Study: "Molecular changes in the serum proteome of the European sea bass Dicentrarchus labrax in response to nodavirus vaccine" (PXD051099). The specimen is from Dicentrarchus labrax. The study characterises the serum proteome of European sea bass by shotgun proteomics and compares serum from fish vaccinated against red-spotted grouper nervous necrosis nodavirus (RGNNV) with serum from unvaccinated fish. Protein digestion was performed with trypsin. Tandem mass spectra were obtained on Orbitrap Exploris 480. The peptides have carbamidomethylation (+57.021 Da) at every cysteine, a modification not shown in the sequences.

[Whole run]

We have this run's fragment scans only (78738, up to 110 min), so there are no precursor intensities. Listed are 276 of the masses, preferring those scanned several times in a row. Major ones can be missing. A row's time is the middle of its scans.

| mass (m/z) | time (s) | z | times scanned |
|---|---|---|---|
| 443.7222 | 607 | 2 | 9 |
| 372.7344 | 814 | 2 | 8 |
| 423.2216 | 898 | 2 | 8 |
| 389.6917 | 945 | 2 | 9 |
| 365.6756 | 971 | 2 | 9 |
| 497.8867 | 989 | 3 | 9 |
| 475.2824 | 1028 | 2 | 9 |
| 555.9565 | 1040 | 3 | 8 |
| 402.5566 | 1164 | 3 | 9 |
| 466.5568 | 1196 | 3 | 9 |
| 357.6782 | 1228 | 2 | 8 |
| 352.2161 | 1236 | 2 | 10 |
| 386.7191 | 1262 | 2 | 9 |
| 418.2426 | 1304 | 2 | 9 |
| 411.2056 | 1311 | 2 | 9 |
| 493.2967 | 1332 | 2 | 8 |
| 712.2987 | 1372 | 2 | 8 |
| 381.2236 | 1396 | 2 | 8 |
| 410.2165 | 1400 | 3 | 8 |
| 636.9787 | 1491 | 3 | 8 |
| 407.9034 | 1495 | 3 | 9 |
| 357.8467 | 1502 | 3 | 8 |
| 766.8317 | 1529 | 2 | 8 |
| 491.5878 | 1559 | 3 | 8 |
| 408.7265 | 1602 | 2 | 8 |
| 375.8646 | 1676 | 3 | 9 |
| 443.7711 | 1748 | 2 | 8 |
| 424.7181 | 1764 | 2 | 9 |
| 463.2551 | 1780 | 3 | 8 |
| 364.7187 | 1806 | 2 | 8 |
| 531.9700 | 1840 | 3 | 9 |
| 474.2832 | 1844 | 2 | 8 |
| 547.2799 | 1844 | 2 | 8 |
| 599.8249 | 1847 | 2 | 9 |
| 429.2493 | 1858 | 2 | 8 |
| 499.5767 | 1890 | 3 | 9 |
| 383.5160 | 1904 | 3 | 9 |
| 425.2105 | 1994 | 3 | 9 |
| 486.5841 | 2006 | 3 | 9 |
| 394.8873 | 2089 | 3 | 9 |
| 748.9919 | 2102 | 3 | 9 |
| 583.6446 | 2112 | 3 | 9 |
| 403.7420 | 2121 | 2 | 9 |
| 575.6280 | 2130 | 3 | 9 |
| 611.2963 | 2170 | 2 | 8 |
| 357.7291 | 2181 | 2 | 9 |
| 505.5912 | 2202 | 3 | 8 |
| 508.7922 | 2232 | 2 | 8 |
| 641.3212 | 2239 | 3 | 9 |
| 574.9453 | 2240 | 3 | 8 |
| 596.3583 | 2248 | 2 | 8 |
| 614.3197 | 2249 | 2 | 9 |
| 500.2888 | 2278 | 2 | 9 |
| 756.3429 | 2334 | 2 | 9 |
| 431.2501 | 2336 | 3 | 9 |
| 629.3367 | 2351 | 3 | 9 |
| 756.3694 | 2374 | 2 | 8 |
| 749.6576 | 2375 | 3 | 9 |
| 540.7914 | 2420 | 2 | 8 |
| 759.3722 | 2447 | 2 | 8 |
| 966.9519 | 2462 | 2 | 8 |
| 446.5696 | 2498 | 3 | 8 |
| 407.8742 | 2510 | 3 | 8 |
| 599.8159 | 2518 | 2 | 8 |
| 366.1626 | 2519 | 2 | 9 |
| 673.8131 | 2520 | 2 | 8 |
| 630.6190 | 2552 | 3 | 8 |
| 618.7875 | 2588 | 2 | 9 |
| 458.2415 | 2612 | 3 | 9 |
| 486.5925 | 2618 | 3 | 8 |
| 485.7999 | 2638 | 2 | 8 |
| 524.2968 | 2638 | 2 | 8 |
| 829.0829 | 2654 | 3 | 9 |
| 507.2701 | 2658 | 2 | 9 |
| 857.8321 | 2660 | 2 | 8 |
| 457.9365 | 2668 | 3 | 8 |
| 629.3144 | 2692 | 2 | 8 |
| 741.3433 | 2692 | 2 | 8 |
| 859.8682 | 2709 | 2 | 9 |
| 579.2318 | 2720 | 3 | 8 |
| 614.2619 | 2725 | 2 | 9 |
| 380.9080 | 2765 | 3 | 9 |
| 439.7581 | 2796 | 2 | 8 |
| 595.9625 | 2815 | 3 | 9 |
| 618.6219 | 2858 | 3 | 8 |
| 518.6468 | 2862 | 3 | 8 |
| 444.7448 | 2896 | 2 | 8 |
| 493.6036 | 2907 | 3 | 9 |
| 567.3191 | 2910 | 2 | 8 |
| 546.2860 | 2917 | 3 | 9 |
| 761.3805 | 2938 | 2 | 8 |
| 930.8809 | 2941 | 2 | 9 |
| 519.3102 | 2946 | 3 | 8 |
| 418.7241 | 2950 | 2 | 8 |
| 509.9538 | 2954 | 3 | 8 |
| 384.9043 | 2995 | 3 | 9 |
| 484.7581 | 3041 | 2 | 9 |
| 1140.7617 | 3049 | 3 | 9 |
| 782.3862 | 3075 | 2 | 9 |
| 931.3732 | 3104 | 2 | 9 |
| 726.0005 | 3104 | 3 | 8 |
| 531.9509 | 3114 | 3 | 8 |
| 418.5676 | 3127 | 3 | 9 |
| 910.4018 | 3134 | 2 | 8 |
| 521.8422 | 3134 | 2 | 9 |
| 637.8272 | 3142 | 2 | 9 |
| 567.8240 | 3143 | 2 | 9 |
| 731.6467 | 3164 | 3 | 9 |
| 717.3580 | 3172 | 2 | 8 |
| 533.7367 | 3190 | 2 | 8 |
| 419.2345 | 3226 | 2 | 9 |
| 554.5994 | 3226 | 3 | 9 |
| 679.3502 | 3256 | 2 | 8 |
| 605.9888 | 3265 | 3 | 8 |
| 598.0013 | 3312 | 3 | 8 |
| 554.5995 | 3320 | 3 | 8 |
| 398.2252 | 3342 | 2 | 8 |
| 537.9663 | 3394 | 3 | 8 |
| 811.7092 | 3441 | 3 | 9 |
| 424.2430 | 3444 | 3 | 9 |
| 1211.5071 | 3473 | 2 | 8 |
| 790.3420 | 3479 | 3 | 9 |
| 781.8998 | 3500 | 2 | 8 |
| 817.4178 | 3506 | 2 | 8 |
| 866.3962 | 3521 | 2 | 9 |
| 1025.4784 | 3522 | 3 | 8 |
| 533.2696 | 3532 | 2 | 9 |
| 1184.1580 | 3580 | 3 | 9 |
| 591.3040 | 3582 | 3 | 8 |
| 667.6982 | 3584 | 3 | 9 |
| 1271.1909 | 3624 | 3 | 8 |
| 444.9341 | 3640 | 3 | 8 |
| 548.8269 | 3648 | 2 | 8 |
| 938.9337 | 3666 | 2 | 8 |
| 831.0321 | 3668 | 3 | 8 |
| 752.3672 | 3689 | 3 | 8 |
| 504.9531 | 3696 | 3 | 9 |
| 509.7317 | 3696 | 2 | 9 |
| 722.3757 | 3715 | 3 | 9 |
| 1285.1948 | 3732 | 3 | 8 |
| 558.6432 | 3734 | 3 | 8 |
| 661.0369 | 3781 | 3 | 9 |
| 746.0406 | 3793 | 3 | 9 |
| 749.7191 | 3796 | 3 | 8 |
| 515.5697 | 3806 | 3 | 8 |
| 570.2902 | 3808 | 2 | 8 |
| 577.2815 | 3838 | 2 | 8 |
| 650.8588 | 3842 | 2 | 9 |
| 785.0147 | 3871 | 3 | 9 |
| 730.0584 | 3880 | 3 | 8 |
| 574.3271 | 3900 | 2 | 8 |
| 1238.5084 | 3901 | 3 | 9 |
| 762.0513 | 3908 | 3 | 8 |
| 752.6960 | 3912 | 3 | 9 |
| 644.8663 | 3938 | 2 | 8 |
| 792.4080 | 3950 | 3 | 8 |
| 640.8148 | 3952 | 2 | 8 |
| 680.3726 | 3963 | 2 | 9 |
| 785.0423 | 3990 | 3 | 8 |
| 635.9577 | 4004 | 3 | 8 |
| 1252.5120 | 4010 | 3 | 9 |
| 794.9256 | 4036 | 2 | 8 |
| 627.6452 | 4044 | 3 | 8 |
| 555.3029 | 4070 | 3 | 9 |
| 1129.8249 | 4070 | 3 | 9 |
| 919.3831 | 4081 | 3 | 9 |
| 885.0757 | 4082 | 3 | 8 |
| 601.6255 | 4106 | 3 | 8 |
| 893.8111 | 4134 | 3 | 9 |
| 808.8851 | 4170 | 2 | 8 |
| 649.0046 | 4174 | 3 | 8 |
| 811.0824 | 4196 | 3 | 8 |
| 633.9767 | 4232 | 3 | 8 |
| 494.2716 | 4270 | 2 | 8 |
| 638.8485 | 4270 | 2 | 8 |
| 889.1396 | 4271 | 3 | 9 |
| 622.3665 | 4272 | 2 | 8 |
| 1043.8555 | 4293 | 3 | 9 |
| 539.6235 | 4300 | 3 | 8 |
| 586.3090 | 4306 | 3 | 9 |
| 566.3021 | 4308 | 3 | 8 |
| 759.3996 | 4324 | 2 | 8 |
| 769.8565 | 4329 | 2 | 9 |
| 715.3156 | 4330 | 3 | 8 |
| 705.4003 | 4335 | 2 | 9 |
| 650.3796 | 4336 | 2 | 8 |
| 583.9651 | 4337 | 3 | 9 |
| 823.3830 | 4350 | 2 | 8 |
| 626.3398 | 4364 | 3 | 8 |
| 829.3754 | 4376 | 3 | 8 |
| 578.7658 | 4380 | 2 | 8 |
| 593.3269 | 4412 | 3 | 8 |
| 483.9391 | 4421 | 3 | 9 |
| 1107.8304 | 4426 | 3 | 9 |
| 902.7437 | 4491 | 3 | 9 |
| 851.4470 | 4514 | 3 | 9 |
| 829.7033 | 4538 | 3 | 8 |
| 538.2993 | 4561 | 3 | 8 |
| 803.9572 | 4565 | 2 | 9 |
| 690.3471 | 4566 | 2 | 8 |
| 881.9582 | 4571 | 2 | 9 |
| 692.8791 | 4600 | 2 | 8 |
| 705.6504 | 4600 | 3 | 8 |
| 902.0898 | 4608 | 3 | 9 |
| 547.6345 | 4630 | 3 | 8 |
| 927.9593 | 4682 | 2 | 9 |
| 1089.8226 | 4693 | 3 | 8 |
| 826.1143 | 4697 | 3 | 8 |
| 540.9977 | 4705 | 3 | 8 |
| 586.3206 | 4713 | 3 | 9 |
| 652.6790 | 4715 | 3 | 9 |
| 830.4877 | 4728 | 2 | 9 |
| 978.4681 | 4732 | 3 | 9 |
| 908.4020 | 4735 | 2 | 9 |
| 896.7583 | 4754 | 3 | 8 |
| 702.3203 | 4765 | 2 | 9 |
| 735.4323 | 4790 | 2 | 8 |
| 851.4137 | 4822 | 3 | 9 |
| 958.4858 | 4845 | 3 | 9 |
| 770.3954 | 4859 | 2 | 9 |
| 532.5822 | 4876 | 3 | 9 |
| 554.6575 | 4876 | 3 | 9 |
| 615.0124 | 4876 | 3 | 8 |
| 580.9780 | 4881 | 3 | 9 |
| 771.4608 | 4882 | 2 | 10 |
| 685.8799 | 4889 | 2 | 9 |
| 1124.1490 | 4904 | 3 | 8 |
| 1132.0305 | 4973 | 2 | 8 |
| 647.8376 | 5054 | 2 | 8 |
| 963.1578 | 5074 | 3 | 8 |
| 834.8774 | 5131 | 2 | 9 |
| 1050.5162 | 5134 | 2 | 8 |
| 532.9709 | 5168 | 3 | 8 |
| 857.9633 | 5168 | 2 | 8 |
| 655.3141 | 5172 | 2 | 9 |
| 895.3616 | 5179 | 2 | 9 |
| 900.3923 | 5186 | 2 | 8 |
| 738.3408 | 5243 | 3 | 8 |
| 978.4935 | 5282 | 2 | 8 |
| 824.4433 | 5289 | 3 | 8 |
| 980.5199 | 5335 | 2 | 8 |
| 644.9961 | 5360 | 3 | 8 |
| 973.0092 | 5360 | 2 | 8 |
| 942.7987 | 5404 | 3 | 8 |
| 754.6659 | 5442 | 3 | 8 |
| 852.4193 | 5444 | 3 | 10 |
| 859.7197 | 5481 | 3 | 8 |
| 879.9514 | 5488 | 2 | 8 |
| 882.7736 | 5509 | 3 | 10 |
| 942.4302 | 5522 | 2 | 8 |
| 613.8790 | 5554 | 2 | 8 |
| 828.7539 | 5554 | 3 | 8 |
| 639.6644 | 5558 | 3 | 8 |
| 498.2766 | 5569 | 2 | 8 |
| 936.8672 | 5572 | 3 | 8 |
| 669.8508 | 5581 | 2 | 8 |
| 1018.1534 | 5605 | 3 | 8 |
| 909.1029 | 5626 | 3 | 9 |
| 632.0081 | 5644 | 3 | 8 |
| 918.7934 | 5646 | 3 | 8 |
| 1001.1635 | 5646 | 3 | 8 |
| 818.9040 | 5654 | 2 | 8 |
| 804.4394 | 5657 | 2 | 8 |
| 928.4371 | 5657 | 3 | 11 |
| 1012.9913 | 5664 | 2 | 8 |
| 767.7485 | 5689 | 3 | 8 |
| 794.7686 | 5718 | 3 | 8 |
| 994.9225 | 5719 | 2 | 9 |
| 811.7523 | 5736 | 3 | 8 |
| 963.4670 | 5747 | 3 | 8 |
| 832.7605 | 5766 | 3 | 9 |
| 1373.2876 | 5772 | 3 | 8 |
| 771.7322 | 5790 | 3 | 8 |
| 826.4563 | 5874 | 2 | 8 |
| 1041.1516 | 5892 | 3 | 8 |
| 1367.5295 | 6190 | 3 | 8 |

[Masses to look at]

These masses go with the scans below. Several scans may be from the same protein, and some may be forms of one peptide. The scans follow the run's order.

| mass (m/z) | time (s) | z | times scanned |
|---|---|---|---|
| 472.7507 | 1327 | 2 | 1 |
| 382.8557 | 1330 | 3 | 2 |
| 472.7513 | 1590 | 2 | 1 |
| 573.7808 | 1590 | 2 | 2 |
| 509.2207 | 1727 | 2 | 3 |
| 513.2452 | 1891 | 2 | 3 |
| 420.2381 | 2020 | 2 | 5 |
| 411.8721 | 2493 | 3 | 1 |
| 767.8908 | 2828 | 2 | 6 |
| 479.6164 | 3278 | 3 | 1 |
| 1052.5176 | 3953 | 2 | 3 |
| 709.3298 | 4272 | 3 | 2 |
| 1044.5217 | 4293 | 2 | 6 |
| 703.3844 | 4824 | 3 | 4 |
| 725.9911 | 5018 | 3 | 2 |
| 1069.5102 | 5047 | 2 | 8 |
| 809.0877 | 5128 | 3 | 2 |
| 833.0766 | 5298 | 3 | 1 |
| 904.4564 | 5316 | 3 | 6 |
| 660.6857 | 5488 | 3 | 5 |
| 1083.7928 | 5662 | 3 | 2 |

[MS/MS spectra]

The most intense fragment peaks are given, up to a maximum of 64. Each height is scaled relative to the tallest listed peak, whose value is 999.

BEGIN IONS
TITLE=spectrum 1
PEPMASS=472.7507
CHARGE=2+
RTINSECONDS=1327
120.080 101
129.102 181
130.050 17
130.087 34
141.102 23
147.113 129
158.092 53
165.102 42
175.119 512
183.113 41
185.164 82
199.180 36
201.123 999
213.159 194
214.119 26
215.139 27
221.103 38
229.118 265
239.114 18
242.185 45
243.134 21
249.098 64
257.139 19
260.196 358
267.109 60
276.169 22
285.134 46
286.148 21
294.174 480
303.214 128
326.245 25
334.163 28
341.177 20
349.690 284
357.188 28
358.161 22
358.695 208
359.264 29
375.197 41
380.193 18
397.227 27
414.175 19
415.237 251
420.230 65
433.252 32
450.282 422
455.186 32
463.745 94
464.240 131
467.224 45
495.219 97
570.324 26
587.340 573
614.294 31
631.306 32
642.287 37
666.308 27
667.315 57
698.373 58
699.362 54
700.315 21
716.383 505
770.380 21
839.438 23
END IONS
Annotation: 175.12 is y1 | 303.21 is y2 | 450.28 is y3 | 587.34 is y4 | 294.17 is y4^2+ | 716.38 is y5 | 358.70 is y5^2+ | 415.24 is y6^2+ | 229.12 is b2 | 358.16 is b3 | 495.22 is b4 | 642.29 is b5 | 770.38 is b6 | 158.09 is y1-17 | 433.25 is y3-17 | 698.37 is y5-18 | 699.36 is y5-17 | 349.69 is y5-18^2+ | 201.12 is a2 | 467.22 is a4 | 614.29 is a5 | 463.75 is precursor-18^2+ | 464.24 is precursor-17^2+ | 215.14 is LE-28 internal | 239.11 is EH-28 internal | 243.13 is LE internal | 249.10 is EH-18 internal | 257.14 is HF-28 internal | 267.11 is EH internal | 276.17 is FK internal | 285.13 is HF internal | 380.19 is LEH internal | 414.18 is EHF internal | 120.08 is imm. F
Sequence: DLEHFKR (prob. 99%)
Source protein: Apolipoprotein M (LOC127358085, A0A8P4G5L4)

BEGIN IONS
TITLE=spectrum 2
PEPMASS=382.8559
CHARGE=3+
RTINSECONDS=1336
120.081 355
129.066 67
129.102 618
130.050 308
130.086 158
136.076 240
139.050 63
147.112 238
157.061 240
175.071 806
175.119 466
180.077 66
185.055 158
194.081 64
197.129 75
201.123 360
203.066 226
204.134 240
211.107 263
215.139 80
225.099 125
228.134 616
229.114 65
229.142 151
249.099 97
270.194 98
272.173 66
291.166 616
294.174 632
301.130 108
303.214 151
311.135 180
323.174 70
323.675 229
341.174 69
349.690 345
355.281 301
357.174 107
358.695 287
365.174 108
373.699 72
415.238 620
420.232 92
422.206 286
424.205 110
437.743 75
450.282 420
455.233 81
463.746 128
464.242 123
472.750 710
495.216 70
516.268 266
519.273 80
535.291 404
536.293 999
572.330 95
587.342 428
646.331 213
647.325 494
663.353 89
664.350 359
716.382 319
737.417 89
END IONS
Compared with scan 1, the neutral mass is about 202.06 Da heavier. Recurring here: scan 1's y1, y2, y3, y4, y4^2+, y5, y5^2+ and y6^2+.
Annotation: 175.12 is y1 | 303.21 is y2 | 450.28 is y3 | 587.34 is y4 | 294.17 is y4^2+ | 716.38 is y5 | 358.70 is y5^2+ | 415.24 is y6^2+ | 472.75 is y7^2+ | 516.27 is y8^2+ | 203.07 is b2 | 349.69 is y5-18^2+ | 463.75 is y7-18^2+ | 464.24 is y7-17^2+ | 185.06 is b2-18 | 175.07 is a2 | 495.22 is DLEH internal | 120.08 is imm. F
Sequence: DSDLEHFKR (prob. 99%)
Source protein: Apolipoprotein M (LOC127358085, A0A8P4G5L4)

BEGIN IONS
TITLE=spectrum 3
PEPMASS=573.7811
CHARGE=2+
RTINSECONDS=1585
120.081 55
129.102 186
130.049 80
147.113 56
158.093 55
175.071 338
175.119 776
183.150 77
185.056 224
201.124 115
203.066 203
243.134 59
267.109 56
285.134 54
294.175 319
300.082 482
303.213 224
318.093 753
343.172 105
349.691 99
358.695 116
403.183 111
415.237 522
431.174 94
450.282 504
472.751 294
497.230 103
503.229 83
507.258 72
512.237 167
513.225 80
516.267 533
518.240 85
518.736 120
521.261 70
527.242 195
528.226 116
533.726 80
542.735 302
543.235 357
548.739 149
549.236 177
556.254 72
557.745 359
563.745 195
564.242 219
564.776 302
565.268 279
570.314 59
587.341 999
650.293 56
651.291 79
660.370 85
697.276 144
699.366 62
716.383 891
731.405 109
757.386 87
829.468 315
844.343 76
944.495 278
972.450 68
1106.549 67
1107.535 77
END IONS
Same neutral mass as scan 2, at another charge, but 4 min later. The peaks in common include that scan's y3, y4, y4^2+, y5, y5^2+, y6^2+, y7^2+ and y8^2+.
Annotation: 175.12 is y1 | 303.21 is y2 | 450.28 is y3 | 587.34 is y4 | 294.18 is y4^2+ | 716.38 is y5 | 358.70 is y5^2+ | 829.47 is y6 | 415.24 is y6^2+ | 944.50 is y7 | 472.75 is y7^2+ | 516.27 is y8^2+ | 203.07 is b2 | 318.09 is b3 | 431.17 is b4 | 697.28 is b6 | 844.34 is b7 | 972.45 is b8 | 158.09 is y1-17 | 570.31 is y4-17 | 349.69 is y5-18^2+ | 507.26 is y8-18^2+ | 185.06 is b2-18 | 300.08 is b3-18 | 175.07 is a2 | 403.18 is a4 | 564.78 is precursor-18^2+ | 565.27 is precursor-17^2+ | 243.13 is LE internal | 267.11 is EH internal | 285.13 is HF internal | 120.08 is imm. F
Sequence: DSDLEHFKR (prob. 99%)
Source protein: Apolipoprotein M (LOC127358085, A0A8P4G5L4)

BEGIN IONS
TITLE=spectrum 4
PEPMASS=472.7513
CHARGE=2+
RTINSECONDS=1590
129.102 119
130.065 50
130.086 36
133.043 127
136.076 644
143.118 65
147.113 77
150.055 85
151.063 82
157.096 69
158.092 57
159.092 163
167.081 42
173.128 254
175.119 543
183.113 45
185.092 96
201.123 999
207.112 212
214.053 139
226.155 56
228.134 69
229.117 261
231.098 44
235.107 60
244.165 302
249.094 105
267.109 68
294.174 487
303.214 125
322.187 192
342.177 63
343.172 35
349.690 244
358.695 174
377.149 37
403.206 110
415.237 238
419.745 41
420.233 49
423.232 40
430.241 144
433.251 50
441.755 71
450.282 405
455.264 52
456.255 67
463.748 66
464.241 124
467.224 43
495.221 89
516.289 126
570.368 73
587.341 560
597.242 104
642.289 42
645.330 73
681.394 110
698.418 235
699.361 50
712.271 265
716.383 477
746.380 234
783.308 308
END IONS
The same precursor as scan 1, but 4 min later. Recurring here: that scan's y1, y2, y3, y4, y4^2+, y5, y5^2+ and y6^2+.
Annotation: 175.12 is y1 | 303.21 is y2 | 450.28 is y3 | 587.34 is y4 | 294.17 is y4^2+ | 716.38 is y5 | 358.70 is y5^2+ | 415.24 is y6^2+ | 229.12 is b2 | 495.22 is b4 | 642.29 is b5 | 158.09 is y1-17 | 433.25 is y3-17 | 699.36 is y5-17 | 349.69 is y5-18^2+ | 201.12 is a2 | 467.22 is a4 | 463.75 is precursor-18^2+ | 464.24 is precursor-17^2+ | 267.11 is EH internal
Sequence: DLEHFKR (prob. 99%)
Source protein: Apolipoprotein M (LOC127358085, A0A8P4G5L4)

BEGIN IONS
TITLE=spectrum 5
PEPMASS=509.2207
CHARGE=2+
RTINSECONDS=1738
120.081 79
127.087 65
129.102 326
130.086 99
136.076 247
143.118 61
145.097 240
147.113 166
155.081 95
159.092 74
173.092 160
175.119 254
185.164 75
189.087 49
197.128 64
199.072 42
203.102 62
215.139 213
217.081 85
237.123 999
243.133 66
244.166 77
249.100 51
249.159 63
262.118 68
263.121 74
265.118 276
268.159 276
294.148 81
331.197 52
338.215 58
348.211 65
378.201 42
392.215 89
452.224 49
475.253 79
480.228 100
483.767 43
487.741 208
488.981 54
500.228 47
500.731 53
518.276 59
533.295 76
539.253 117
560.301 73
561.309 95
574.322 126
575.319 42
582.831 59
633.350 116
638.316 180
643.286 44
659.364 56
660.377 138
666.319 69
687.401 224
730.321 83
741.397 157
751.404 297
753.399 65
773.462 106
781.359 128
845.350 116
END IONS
Annotation: 147.11 is y1 | 294.15 is y2 | 480.23 is y3 | 643.29 is y4 | 730.32 is y5 | 845.35 is y6 | 173.09 is b2 | 129.10 is y1-18 | 130.09 is y1-17 | 155.08 is b2-18 | 145.10 is a2 | 136.08 is imm. Y | 159.09 is imm. W
Sequence: ATDSYWM[Oxidation]K (prob. 99%)
Source protein: Apolipoprotein M (LOC127358085, A0A8P4G5L4)
Apparently also in the isolation window: TYLVM[Oxidation]GTSK [z=2] - 265.12 is b2 | 378.20 is b3 | 392.22 is y4 | 539.25 is y5 | 638.32 is y6 | 751.40 is y7

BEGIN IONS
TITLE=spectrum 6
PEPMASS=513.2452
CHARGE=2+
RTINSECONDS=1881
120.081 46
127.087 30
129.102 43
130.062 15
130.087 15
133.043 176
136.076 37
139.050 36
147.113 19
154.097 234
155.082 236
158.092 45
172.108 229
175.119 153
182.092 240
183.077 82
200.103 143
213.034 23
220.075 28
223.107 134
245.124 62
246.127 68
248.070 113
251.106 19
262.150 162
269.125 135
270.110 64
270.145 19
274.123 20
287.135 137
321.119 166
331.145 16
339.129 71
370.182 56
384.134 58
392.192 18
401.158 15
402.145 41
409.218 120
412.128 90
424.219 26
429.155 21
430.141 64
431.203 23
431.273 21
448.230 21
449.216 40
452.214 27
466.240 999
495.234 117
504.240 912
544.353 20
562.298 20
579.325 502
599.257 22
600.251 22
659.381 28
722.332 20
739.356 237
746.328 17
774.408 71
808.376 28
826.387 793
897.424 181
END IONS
Annotation: 175.12 is y1 | 262.15 is y2 | 409.22 is y3 | 466.24 is y4 | 579.33 is y5 | 739.36 is y6 | 370.18 is y6^2+ | 826.39 is y7 | 897.42 is y8 | 449.22 is y8^2+ | 200.10 is b2 | 287.14 is b3 | 158.09 is y1-17 | 245.12 is y2-17 | 392.19 is y3-17 | 448.23 is y4-18 | 562.30 is y5-17 | 722.33 is y6-17 | 808.38 is y7-18 | 182.09 is b2-18 | 183.08 is b2-17 | 269.13 is b3-18 | 270.11 is b3-17 | 429.16 is b4-18 | 430.14 is b4-17 | 599.26 is b6-18 | 746.33 is b7-18 | 172.11 is a2 | 504.24 is precursor-18^2+ | 220.08 is SC-28 internal | 246.13 is CL-28 internal | 248.07 is SC internal | 274.12 is CL internal | 331.15 is CLG internal | 120.08 is imm. F | 133.04 is imm. C(cam)
Sequence: QASCLGFSR (prob. 99%)
Source protein: Apolipoprotein M (LOC127358085, A0A8P4G5L4)

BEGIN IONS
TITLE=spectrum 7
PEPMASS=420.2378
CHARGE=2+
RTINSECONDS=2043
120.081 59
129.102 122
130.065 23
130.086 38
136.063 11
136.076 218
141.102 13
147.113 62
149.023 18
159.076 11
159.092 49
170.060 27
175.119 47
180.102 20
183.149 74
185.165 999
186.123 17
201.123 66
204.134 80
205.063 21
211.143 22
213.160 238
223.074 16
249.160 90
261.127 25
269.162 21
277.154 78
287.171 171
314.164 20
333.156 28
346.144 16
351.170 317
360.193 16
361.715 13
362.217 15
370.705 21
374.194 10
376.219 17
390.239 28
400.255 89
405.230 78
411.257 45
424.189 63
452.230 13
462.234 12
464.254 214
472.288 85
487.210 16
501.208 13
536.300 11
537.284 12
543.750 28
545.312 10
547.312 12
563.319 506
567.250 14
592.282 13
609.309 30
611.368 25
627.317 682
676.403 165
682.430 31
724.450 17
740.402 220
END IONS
Annotation: 147.11 is y1 | 204.13 is y2 | 351.17 is y3 | 464.25 is y4 | 627.32 is y5 | 314.16 is y5^2+ | 740.40 is y6 | 370.71 is y6^2+ | 213.16 is b2 | 129.10 is y1-18 | 130.09 is y1-17 | 186.12 is y2-18 | 287.17 is y3-64 | 333.16 is y3-18 | 400.26 is y4-64 | 563.32 is y5-64 | 676.40 is y6-64 | 185.17 is a2 | 205.06 is M[Oxidation]G internal | 249.16 is LY-28 internal | 261.13 is LM[Oxidation] internal | 277.15 is LY internal | 390.24 is LYL internal | 424.19 is YLM[Oxidation] internal | 136.08 is imm. Y
Sequence: VLYLM[Oxidation]GK (prob. 99%)
Source protein: Apolipoprotein M (LOC127358085, A0A8P4G5L4)

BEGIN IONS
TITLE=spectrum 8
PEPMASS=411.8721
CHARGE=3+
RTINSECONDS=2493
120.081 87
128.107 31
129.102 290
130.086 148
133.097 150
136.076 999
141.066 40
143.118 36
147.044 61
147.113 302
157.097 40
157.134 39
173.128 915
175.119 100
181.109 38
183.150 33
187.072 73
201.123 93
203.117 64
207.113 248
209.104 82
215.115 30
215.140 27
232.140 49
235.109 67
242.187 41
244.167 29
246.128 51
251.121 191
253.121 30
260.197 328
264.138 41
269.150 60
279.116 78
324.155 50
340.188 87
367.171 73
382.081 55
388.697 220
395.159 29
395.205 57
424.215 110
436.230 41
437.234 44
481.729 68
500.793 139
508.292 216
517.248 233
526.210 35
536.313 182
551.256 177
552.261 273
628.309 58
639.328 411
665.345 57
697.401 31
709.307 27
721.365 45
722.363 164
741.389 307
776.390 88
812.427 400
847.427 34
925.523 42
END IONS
Annotation: 175.12 is y1 | 232.14 is y2 | 395.21 is y3 | 508.29 is y4 | 639.33 is y5 | 776.39 is y6 | 388.70 is y6^2+ | 847.43 is y7 | 424.22 is y7^2+ | 481.73 is y8^2+ | 517.25 is y9^2+ | 201.12 is b2 | 215.12 is y2-17 | 173.13 is a2 | 244.17 is a3 | 181.11 is AH-28 internal | 187.07 is AD internal | 209.10 is AH internal | 136.08 is imm. Y
Sequence: SLADAHMLYGR (prob. 99%)
Source protein: Apolipoprotein M (LOC127358085, A0A8P4G5L4)

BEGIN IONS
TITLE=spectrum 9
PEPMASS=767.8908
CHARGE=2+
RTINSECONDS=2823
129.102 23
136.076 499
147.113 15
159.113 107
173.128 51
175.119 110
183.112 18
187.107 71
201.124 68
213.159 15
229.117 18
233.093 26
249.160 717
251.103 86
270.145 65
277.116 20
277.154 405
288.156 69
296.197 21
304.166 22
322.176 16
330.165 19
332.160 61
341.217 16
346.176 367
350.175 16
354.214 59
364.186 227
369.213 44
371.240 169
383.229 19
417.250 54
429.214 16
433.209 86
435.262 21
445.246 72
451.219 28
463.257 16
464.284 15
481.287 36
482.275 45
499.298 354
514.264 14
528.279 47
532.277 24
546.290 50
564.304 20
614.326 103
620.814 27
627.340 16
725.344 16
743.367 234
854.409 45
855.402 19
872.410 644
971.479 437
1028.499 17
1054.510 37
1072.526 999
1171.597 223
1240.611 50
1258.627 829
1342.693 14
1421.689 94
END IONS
Annotation: 175.12 is y1 | 371.24 is y3 | 499.30 is y4 | 614.33 is y5 | 743.37 is y6 | 872.41 is y7 | 971.48 is y8 | 1072.53 is y9 | 1171.60 is y10 | 1258.63 is y11 | 1421.69 is y12 | 277.15 is b2 | 364.19 is b3 | 463.26 is b4 | 564.30 is b5 | 354.21 is y3-17 | 481.29 is y4-18 | 482.28 is y4-17 | 1054.51 is y9-18 | 1240.61 is y11-18 | 620.81 is y11-18^2+ | 346.18 is b3-18 | 445.25 is b4-18 | 546.29 is b5-18 | 249.16 is a2 | 435.26 is a4 | 159.11 is SV-28 internal | 173.13 is VT-28 internal | 183.11 is VT-18 internal | 187.11 is SV internal | 201.12 is VT internal | 229.12 is VE internal | 233.09 is YS-18 internal | 251.10 is YS internal | 270.15 is SVT-18 internal | 288.16 is SVT internal | 330.17 is TVE internal | 451.22 is YSVT internal | 136.08 is imm. Y
Sequence: IYSVTVEEDQPVR (prob. 99%)
Source protein: Alpha-2-macroglobulin (LOC127362918, A0A8P4JXG0)

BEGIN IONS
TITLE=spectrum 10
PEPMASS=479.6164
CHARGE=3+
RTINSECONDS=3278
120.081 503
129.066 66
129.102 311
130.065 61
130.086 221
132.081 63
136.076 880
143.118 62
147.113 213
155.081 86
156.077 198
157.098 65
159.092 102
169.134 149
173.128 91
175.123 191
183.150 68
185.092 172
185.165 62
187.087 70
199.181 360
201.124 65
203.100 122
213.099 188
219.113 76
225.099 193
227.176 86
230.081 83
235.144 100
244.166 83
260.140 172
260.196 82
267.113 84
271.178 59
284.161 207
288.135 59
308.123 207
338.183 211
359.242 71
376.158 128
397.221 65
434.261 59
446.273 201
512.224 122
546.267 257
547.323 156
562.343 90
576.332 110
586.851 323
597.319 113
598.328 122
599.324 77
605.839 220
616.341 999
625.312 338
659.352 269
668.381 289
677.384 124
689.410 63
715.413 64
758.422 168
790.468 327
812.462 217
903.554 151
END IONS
Annotation: 147.11 is y1 | 260.20 is y2 | 434.26 is y4 | 677.38 is y6 | 790.47 is y7 | 903.55 is y8 | 605.84 is y11^2+ | 227.18 is b2 | 129.10 is y1-18 | 130.09 is y1-17 | 597.32 is y11-17^2+ | 199.18 is a2 | 308.12 is SGY internal | 136.08 is imm. Y
Sequence: LLSGYILDKSSLK (prob. 99%)
Source protein: Alpha-2-macroglobulin (LOC127362918, A0A8P4JXG0)

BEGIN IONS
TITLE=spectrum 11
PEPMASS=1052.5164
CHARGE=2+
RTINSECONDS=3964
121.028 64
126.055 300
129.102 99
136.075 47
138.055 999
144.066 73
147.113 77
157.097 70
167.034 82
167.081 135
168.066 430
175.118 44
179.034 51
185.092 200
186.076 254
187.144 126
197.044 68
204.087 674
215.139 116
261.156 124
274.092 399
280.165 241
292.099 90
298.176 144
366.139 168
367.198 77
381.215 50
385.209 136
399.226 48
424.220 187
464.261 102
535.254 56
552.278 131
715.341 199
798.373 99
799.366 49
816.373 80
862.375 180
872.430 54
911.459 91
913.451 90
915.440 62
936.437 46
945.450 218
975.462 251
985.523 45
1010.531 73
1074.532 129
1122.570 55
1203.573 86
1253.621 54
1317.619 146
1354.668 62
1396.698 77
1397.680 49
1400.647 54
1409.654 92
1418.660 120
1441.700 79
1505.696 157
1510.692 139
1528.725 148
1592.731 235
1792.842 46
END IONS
Annotation: 147.11 is y1 | 261.16 is y2 | 424.22 is y3 | 552.28 is y4 | 715.34 is y5 | 862.38 is y6 | 975.46 is y7 | 1074.53 is y8 | 1203.57 is y9 | 1317.62 is y10 | 1418.66 is y11 | 1505.70 is y12 | 1592.73 is y13 | 1792.84 is y15 | 945.45 is y16^2+ | 215.14 is b2 | 399.23 is b4 | 129.10 is y1-18 | 535.25 is y4-17 | 798.37 is y6-64 | 911.46 is y7-64 | 1010.53 is y8-64 | 1253.62 is y10-64 | 1354.67 is y11-64 | 1400.65 is y11-18 | 1441.70 is y12-64 | 1528.73 is y13-64 | 913.45 is y16-64^2+ | 381.22 is b4-18 | 187.14 is a2 | 280.17 is PSL-18 internal | 298.18 is PSL internal | 385.21 is PSLS internal | 136.08 is imm. Y
Sequence: ITPSLSSTNEVLM[Oxidation]YQYNK (prob. 99%)
Source protein: Apolipoprotein M (LOC127358085, A0A8P4G5L4)

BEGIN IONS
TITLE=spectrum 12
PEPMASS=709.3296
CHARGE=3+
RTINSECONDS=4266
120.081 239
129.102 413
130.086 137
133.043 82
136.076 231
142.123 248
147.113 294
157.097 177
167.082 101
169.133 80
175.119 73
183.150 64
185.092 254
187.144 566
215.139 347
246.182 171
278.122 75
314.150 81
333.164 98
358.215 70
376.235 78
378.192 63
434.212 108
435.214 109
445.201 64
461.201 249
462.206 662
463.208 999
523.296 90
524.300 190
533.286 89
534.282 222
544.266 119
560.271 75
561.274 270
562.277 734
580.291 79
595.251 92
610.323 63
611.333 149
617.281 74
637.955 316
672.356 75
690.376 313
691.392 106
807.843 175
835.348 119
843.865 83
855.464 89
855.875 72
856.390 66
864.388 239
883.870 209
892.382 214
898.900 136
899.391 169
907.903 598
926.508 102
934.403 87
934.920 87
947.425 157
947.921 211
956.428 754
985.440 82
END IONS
Annotation: none made
Sequence: not identified

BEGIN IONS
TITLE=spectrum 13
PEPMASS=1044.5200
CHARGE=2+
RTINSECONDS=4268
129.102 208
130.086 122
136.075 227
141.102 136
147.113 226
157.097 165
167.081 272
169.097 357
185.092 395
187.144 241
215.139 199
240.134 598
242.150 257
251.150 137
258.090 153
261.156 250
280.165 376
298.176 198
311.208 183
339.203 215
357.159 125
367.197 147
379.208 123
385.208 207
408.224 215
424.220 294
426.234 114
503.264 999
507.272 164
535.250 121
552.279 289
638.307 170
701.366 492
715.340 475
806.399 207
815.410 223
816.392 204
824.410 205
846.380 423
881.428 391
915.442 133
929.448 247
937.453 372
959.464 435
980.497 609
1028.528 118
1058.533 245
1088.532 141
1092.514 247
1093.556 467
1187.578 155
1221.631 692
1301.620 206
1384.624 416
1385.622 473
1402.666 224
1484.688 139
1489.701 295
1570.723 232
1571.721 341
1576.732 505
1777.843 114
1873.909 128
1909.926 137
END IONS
Relative to scan 11, this peptide measures about 15.99 Da lighter. The peaks in common include that scan's b2, y1, y2, y3, y4 and y5. Moved by the same mass: that scan's y6 to 846.38, y7 to 959.46, y8 to 1058.53, y9 to 1187.58, y10 to 1301.62.
Annotation: 147.11 is y1 | 261.16 is y2 | 424.22 is y3 | 552.28 is y4 | 715.34 is y5 | 846.38 is y6 | 959.46 is y7 | 1058.53 is y8 | 1187.58 is y9 | 1301.62 is y10 | 1402.67 is y11 | 1489.70 is y12 | 1576.73 is y13 | 1873.91 is y16 | 937.45 is y16^2+ | 215.14 is b2 | 129.10 is y1-18 | 130.09 is y1-17 | 535.25 is y4-17 | 187.14 is a2 | 280.17 is PSL-18 internal | 298.18 is PSL internal | 385.21 is PSLS internal | 136.08 is imm. Y
Sequence: ITPSLSSTNEVLMYQYNK (prob. 99%)
Source protein: Apolipoprotein M (LOC127358085, A0A8P4G5L4)
Apparently also in the isolation window: IHQQMSVGVLQPAAVSVYEYNNPTPCVK [z=3] - 251.15 is b2 | 379.21 is b3 | 503.26 is y4 | 638.31 is b5 | 701.37 is y6 | 815.41 is y7 | 824.41 is b7 | 881.43 is b8 | 929.45 is y8 | 980.50 is b9 | 1092.51 is y9 | 1384.62 is y11 | 1570.72 is y13

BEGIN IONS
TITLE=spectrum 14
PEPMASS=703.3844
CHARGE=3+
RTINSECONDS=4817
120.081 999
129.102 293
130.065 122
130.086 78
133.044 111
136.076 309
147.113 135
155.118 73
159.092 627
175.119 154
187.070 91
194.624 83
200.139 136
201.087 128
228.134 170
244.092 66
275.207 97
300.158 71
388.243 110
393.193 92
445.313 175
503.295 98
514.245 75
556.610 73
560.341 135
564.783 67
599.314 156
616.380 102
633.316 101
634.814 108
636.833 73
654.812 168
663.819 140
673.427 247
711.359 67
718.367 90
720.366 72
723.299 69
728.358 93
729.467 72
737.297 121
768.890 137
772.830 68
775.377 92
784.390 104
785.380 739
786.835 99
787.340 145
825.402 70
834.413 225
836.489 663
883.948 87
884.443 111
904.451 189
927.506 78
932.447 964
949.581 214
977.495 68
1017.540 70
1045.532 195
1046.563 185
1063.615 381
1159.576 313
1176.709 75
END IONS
Annotation: 147.11 is y1 | 275.21 is y2 | 445.31 is y4 | 560.34 is y5 | 673.43 is y6 | 836.49 is y7 | 949.58 is y8 | 1063.62 is y9 | 1176.71 is y10 | 599.31 is b5 | 300.16 is b5^2+ | 728.36 is b6 | 785.38 is b7 | 393.19 is b7^2+ | 932.45 is b8 | 1045.53 is b9 | 1159.58 is b10 | 636.83 is b11^2+ | 718.37 is b12^2+ | 129.10 is y1-18 | 130.09 is y1-17 | 120.08 is b2-17^2+ | 904.45 is a8 | 1017.54 is a9 | 187.07 is EG internal | 200.14 is IN-28 internal | 228.13 is IN internal | 136.08 is imm. Y
Sequence: RVDVEEGFINIYLDGLKK (prob. 99%)
Source protein: Alpha-2-macroglobulin (LOC127362918, A0A8P4JXG0)

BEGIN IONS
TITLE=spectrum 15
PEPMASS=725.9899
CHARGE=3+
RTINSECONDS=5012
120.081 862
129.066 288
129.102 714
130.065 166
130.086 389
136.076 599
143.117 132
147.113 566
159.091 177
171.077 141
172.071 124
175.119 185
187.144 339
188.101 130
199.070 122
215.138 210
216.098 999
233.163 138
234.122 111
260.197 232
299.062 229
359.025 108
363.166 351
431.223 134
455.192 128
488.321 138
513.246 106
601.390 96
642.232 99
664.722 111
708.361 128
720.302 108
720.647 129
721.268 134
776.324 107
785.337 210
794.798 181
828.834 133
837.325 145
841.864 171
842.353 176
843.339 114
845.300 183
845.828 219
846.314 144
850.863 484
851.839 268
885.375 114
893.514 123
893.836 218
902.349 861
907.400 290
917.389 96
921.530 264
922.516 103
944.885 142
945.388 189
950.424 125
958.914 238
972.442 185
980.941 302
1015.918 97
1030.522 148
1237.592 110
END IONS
Annotation: 147.11 is y1 | 260.20 is y2 | 187.14 is y3^2+ | 785.34 is y13^2+ | 850.86 is y14^2+ | 907.40 is y15^2+ | 980.94 is y16^2+ | 216.10 is b2 | 363.17 is b3 | 129.10 is y1-18 | 130.09 is y1-17 | 841.86 is y14-18^2+ | 842.35 is y14-17^2+ | 199.07 is b2-17 | 188.10 is a2 | 120.08 is imm. F | 136.08 is imm. Y
Sequence: TNFIMGYTSTEQYDNILK and a calcium ion in place of two protons (+37.947 Da), position not fixed by the fragments (prob. 40%)
Source protein: Apolipoprotein M (LOC127358085, A0A8P4G5L4), if the peptide is right

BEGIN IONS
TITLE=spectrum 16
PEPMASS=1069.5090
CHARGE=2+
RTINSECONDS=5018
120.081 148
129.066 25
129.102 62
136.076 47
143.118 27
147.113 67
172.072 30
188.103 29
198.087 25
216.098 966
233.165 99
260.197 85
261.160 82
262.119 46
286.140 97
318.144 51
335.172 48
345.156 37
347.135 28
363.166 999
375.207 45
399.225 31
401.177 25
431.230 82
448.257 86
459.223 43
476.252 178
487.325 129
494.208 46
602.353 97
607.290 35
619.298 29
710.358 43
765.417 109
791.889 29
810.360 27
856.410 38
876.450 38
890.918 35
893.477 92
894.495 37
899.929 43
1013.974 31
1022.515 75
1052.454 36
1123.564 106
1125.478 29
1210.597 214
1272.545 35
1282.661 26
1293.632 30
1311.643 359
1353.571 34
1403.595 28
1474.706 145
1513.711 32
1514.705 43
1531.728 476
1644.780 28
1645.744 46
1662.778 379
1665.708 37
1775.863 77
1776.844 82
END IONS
Annotation: 147.11 is y1 | 260.20 is y2 | 487.33 is y4 | 602.35 is y5 | 765.42 is y6 | 893.48 is y7 | 1022.52 is y8 | 1123.56 is y9 | 1210.60 is y10 | 1311.64 is y11 | 1474.71 is y12 | 1531.73 is y13 | 1662.78 is y14 | 1775.86 is y15 | 216.10 is b2 | 363.17 is b3 | 476.25 is b4 | 607.29 is b5 | 129.10 is y1-18 | 876.45 is y7-17 | 1293.63 is y11-18 | 1513.71 is y13-18 | 1514.71 is y13-17 | 1645.74 is y14-17 | 198.09 is b2-18 | 345.16 is b3-18 | 459.22 is b4-17 | 188.10 is a2 | 335.17 is a3 | 448.26 is a4 | 233.17 is FI-28 internal | 261.16 is FI internal | 262.12 is NF internal | 120.08 is imm. F | 136.08 is imm. Y
Sequence: TNFIMGYTSTEQYDNILK (prob. 99%)
Source protein: Apolipoprotein M (LOC127358085, A0A8P4G5L4)

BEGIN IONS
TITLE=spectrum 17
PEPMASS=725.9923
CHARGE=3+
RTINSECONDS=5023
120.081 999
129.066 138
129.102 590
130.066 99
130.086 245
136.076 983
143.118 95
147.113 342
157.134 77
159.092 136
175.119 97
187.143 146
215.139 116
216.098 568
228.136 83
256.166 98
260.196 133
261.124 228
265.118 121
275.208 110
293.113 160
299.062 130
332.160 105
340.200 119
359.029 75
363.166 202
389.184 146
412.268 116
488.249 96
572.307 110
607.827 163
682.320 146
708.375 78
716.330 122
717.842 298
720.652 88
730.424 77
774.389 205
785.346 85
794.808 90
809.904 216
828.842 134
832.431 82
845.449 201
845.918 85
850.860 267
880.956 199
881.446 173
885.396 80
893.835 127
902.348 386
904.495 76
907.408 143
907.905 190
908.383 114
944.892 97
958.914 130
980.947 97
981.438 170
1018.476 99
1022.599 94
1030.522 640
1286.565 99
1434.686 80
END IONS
Annotation: 147.11 is y1 | 260.20 is y2 | 187.14 is y3^2+ | 785.35 is y13^2+ | 850.86 is y14^2+ | 907.41 is y15^2+ | 980.95 is y16^2+ | 216.10 is b2 | 363.17 is b3 | 129.10 is y1-18 | 130.09 is y1-17 | 120.08 is imm. F | 136.08 is imm. Y | 907.91 is y15^2+ isotope
Sequence: TNFIMGYTSTEQYDNILK and a potassium ion in place of a proton (+37.956 Da), position not fixed by the fragments (prob. 40%)
Source protein: Apolipoprotein M (LOC127358085, A0A8P4G5L4), if the peptide is right

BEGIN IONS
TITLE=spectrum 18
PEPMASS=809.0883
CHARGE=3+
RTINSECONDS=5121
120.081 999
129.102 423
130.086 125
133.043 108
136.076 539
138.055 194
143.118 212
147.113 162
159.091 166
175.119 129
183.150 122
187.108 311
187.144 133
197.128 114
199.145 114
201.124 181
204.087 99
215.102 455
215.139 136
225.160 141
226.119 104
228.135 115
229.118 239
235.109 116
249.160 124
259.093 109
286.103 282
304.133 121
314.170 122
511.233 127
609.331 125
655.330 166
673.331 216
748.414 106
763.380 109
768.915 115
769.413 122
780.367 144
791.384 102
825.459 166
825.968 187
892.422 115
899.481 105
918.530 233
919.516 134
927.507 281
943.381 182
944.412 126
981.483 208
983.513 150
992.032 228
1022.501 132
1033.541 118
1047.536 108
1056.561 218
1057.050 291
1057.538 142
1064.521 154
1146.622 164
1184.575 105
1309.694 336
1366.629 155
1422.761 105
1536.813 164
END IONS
Annotation: 147.11 is y1 | 748.41 is y6 | 918.53 is y8 | 1033.54 is y9 | 1146.62 is y10 | 1309.69 is y11 | 1422.76 is y12 | 1536.81 is y13 | 768.92 is y13^2+ | 825.46 is y14^2+ | 927.51 is y16^2+ | 992.03 is y17^2+ | 1056.56 is y18^2+ | 215.10 is b2 | 314.17 is b3 | 129.10 is y1-18 | 130.09 is y1-17 | 983.51 is y17-17^2+ | 1047.54 is y18-18^2+ | 187.11 is a2 | 201.12 is VE-28 internal | 228.14 is IN internal | 229.12 is VE internal | 259.09 is EE internal | 120.08 is imm. F | 136.08 is imm. Y | 769.41 is y13^2+ isotope | 825.97 is y14^2+ isotope
Sequence: VDVEEGFINIYLDGLKKDETK (prob. 99%)
Source protein: Alpha-2-macroglobulin (LOC127362918, A0A8P4JXG0)

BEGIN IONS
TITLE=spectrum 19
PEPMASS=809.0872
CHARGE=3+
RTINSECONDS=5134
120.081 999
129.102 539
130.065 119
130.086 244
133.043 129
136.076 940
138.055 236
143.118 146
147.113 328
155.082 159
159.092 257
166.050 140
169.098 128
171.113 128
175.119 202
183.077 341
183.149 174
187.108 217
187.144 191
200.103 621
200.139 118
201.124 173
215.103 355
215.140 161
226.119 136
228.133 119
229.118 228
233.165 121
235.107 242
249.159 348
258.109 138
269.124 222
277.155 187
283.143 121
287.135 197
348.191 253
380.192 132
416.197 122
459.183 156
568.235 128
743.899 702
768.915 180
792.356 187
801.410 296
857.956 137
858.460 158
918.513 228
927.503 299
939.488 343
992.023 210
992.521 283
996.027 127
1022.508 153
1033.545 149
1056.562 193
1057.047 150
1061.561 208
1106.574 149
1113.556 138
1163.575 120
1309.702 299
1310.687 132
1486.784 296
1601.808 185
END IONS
The same precursor as scan 18 and at about the same time. Recurring here: scan 18's y1, y8, y9, y11, y13^2+, y16^2+, y17^2+ and y18^2+.
Annotation: 147.11 is y1 | 918.51 is y8 | 1033.55 is y9 | 1309.70 is y11 | 768.92 is y13^2+ | 927.50 is y16^2+ | 992.02 is y17^2+ | 1056.56 is y18^2+ | 1163.58 is y20^2+ | 215.10 is b2 | 129.10 is y1-18 | 130.09 is y1-17 | 187.11 is a2 | 120.08 is imm. F | 136.08 is imm. Y | 992.52 is y17^2+ isotope
Sequence: VDVEEGFINIYLDGLKKDETK (prob. 99%)
Source protein: Alpha-2-macroglobulin (LOC127362918, A0A8P4JXG0)

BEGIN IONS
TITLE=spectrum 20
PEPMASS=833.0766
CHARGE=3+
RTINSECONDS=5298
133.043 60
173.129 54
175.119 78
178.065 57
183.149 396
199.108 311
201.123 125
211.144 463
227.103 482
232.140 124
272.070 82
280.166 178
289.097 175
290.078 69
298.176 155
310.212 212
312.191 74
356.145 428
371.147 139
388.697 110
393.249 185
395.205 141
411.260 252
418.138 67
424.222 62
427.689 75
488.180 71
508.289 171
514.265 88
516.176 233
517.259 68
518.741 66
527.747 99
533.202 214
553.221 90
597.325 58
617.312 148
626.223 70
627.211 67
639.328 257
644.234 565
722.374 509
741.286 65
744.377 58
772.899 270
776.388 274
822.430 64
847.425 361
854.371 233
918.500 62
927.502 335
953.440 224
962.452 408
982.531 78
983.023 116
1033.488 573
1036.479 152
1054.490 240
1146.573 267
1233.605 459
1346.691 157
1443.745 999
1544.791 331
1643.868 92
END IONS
Against scan 8, the neutral mass is about 1263.61 Da heavier. The peaks in common include that scan's y1, y2, y3, y4, y5, y6, y6^2+ and y7.
Annotation: 175.12 is y1 | 232.14 is y2 | 395.21 is y3 | 508.29 is y4 | 639.33 is y5 | 776.39 is y6 | 388.70 is y6^2+ | 847.43 is y7 | 962.45 is y8 | 1033.49 is y9 | 1146.57 is y10 | 1233.61 is y11 | 617.31 is y11^2+ | 1346.69 is y12 | 1443.75 is y13 | 722.37 is y13^2+ | 1544.79 is y14 | 772.90 is y14^2+ | 1643.87 is y15 | 822.43 is y15^2+ | 927.50 is y17^2+ | 227.10 is b2 | 356.15 is b3 | 516.18 is b4 | 644.23 is b5 | 741.29 is b6 | 854.37 is b7 | 953.44 is b8 | 1054.49 is b9 | 918.50 is y17-18^2+ | 982.53 is y18-18^2+ | 983.02 is y18-17^2+ | 626.22 is b5-18 | 627.21 is b5-17 | 1036.48 is b9-18 | 199.11 is a2 | 488.18 is a4 | 173.13 is VT-28 internal | 183.15 is PL-28 internal | 201.12 is VT internal | 211.14 is PL internal | 280.17 is VTP-18 internal | 289.10 is CQ internal | 298.18 is VTP internal | 310.21 is PLV internal | 312.19 is TPL internal | 411.26 is PLVT internal | 418.14 is ECQ internal | 597.33 is PLSLAD internal | 133.04 is imm. C(cam)
Sequence: PEECQPLVTPLSLADAHMLYGR (prob. 99%)
Source protein: Apolipoprotein M (LOC127358085, A0A8P4G5L4)

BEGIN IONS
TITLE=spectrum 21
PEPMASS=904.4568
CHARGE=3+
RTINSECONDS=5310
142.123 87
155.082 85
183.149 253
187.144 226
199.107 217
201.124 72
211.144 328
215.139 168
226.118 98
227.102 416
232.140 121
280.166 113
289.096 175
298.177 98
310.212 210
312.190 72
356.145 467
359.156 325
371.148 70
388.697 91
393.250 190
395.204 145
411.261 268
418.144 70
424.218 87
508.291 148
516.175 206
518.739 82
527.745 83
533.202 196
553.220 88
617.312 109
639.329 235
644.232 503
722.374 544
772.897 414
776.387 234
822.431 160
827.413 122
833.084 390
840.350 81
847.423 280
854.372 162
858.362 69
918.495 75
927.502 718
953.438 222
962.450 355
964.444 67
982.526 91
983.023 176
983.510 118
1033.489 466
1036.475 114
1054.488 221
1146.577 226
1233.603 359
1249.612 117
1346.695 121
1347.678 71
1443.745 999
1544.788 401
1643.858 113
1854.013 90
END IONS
Against scan 20, the neutral mass is about 214.14 Da heavier. The peaks in common include that scan's y12, y13, y13^2+, y14, y14^2+, y15, y15^2+ and y17^2+. Shifted by that mass: that scan's b5 to 858.36 (b7 here).
Annotation: 232.14 is y2 | 395.20 is y3 | 508.29 is y4 | 639.33 is y5 | 776.39 is y6 | 388.70 is y6^2+ | 847.42 is y7 | 424.22 is y7^2+ | 962.45 is y8 | 1033.49 is y9 | 1146.58 is y10 | 1233.60 is y11 | 617.31 is y11^2+ | 1346.70 is y12 | 1443.75 is y13 | 722.37 is y13^2+ | 1544.79 is y14 | 772.90 is y14^2+ | 1643.86 is y15 | 822.43 is y15^2+ | 927.50 is y17^2+ | 833.08 is y22^3+ | 215.14 is b2 | 312.19 is b3 | 858.36 is b7 | 918.50 is y17-18^2+ | 982.53 is y18-18^2+ | 983.02 is y18-17^2+ | 840.35 is b7-18 | 187.14 is a2 | 183.15 is PL-28 internal | 199.11 is TP internal | 201.12 is VT internal | 211.14 is PL internal | 226.12 is QP internal | 227.10 is PE internal | 280.17 is VTP-18 internal | 289.10 is CQ internal | 298.18 is VTP internal | 310.21 is PLV internal | 356.15 is PEE internal | 411.26 is PLVT internal | 516.18 is PEEC internal | 644.23 is PEECQ internal
Sequence: LTPEECQPLVTPLSLADAHMLYGR (prob. 99%)
Source protein: Apolipoprotein M (LOC127358085, A0A8P4G5L4)

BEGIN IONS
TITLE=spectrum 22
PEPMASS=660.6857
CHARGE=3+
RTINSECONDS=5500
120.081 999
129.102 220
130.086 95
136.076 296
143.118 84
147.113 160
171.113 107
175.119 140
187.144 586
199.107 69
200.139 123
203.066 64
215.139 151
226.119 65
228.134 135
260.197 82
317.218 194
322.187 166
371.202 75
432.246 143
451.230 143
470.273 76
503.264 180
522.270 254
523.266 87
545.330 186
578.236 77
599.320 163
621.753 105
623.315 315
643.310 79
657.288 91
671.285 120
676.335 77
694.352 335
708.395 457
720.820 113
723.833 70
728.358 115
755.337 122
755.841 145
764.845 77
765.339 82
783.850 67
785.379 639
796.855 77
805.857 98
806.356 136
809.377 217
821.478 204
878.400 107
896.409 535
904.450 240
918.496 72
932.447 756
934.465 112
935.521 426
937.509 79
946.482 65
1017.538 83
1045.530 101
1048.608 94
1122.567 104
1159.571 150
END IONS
Against scan 14, this peptide measures about 128.10 Da lighter. The peaks in common include scan 14's b5, b6, b7, b8, b9, b10 and y1. Moved by the same mass: scan 14's y4 to 317.22 (y3 here), y5 to 432.25 (y4 here), y6 to 545.33 (y5 here), y7 to 708.40 (y6 here), y8 to 821.48 (y7 here).
Annotation: 147.11 is y1 | 260.20 is y2 | 317.22 is y3 | 432.25 is y4 | 545.33 is y5 | 708.40 is y6 | 821.48 is y7 | 935.52 is y8 | 1048.61 is y9 | 371.20 is b3 | 470.27 is b4 | 599.32 is b5 | 728.36 is b6 | 785.38 is b7 | 932.45 is b8 | 1045.53 is b9 | 523.27 is b9^2+ | 1159.57 is b10 | 129.10 is y1-18 | 130.09 is y1-17 | 918.50 is y8-17 | 120.08 is b2-17^2+ | 904.45 is a8 | 1017.54 is a9 | 143.12 is GL-28 internal | 171.11 is GL internal | 200.14 is IN-28 internal | 228.13 is IN internal | 136.08 is imm. Y
Sequence: RVDVEEGFINIYLDGLK (prob. 99%)
Source protein: Alpha-2-macroglobulin (LOC127362918, A0A8P4JXG0)

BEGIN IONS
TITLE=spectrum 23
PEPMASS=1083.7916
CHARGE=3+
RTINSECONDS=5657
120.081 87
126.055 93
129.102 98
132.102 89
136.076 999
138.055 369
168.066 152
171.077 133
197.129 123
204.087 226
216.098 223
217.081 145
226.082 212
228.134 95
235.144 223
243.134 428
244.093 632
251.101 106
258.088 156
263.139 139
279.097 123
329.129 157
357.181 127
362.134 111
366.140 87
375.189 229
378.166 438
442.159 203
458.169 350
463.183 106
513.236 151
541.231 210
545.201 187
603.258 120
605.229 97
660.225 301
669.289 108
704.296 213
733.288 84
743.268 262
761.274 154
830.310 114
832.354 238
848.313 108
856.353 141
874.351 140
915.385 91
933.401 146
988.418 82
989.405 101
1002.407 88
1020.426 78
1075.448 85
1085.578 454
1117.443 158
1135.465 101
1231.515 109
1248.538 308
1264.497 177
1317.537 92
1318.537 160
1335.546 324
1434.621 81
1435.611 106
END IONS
Annotation: 132.10 is y1 | 375.19 is y3 | 1248.54 is y11 | 263.14 is b2 | 378.17 is b3 | 541.23 is b4 | 704.30 is b5 | 832.35 is b6 | 933.40 is b7 | 1020.43 is b8 | 1135.47 is b9 | 1264.50 is b10 | 1335.55 is b11 | 1434.62 is b12 | 243.13 is y2-18 | 357.18 is y3-18 | 1231.52 is y11-17 | 915.39 is b7-18 | 1002.41 is b8-18 | 1117.44 is b9-18 | 1317.54 is b11-18 | 1318.54 is b11-17 | 235.14 is a2 | 513.24 is a4 | 216.10 is NE-28 internal | 217.08 is TD internal | 226.08 is NE-18 internal | 228.13 is IN internal | 244.09 is NE internal | 251.10 is YD-28 internal | 279.10 is YD internal | 329.13 is PCA internal | 442.16 is YDY internal | 458.17 is PCAE internal | 545.20 is PCAES internal | 605.23 is YDYY internal | 136.08 is imm. Y
Sequence: VYDYYQTSDEAVTDYTSPCAESDTINEL (prob. 99%)
Source protein: Alpha-2-macroglobulin (LOC127362918, A0A8P4JXG0)

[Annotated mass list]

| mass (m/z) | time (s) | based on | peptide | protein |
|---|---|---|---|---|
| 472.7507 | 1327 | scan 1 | DLEHFKR | Apolipoprotein M (A0A8P4G5L4) |
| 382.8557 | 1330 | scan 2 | DSDLEHFKR | Apolipoprotein M (A0A8P4G5L4) |
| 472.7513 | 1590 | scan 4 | DLEHFKR | Apolipoprotein M (A0A8P4G5L4) |
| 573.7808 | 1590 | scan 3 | DSDLEHFKR | Apolipoprotein M (A0A8P4G5L4) |
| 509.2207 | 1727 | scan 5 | ATDSYWM[Oxidation]K | Apolipoprotein M (A0A8P4G5L4) |
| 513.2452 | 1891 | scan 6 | QASCLGFSR | Apolipoprotein M (A0A8P4G5L4) |
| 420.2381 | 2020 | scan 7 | VLYLM[Oxidation]GK | Apolipoprotein M (A0A8P4G5L4) |
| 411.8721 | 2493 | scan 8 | SLADAHMLYGR | Apolipoprotein M (A0A8P4G5L4) |
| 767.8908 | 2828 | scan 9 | IYSVTVEEDQPVR | Alpha-2-macroglobulin (A0A8P4JXG0) |
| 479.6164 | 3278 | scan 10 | LLSGYILDKSSLK | Alpha-2-macroglobulin (A0A8P4JXG0) |
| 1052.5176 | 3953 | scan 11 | ITPSLSSTNEVLM[Oxidation]YQYNK | Apolipoprotein M (A0A8P4G5L4) |
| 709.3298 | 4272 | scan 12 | not assigned | - |
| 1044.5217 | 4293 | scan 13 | ITPSLSSTNEVLMYQYNK | Apolipoprotein M (A0A8P4G5L4) |
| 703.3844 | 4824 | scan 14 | RVDVEEGFINIYLDGLKK | Alpha-2-macroglobulin (A0A8P4JXG0) |
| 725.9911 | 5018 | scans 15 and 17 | TNFIMGYTSTEQYDNILK and a calcium ion in place of two protons (+37.947 Da), position not fixed by the fragments (only a guess) | Apolipoprotein M (A0A8P4G5L4), if the peptide is right |
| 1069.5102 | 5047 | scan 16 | TNFIMGYTSTEQYDNILK | Apolipoprotein M (A0A8P4G5L4) |
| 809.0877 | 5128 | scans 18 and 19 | VDVEEGFINIYLDGLKKDETK | Alpha-2-macroglobulin (A0A8P4JXG0) |
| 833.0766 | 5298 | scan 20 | PEECQPLVTPLSLADAHMLYGR | Apolipoprotein M (A0A8P4G5L4) |
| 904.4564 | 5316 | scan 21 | LTPEECQPLVTPLSLADAHMLYGR | Apolipoprotein M (A0A8P4G5L4) |
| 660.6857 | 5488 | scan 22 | RVDVEEGFINIYLDGLK | Alpha-2-macroglobulin (A0A8P4JXG0) |
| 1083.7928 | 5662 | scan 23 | VYDYYQTSDEAVTDYTSPCAESDTINEL | Alpha-2-macroglobulin (A0A8P4JXG0) |

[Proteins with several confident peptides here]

- Scans 1, 2, 3, 4, 5, 6, 7, 8, 11, 13, 16, 20 and 21: 10 peptides of Apolipoprotein M (LOC127358085, A0A8P4G5L4). These scans cover residues 21-88, 161-167 and 173-190 of its 214 residues. Scans 15 and 17 may belong here too.
- Scans 9, 10, 14, 18, 19, 22 and 23: 6 peptides of Alpha-2-macroglobulin (LOC127362918, A0A8P4JXG0). These scans cover residues 1404-1416, 1426-1460 and 1469-1496 of its 1496 residues.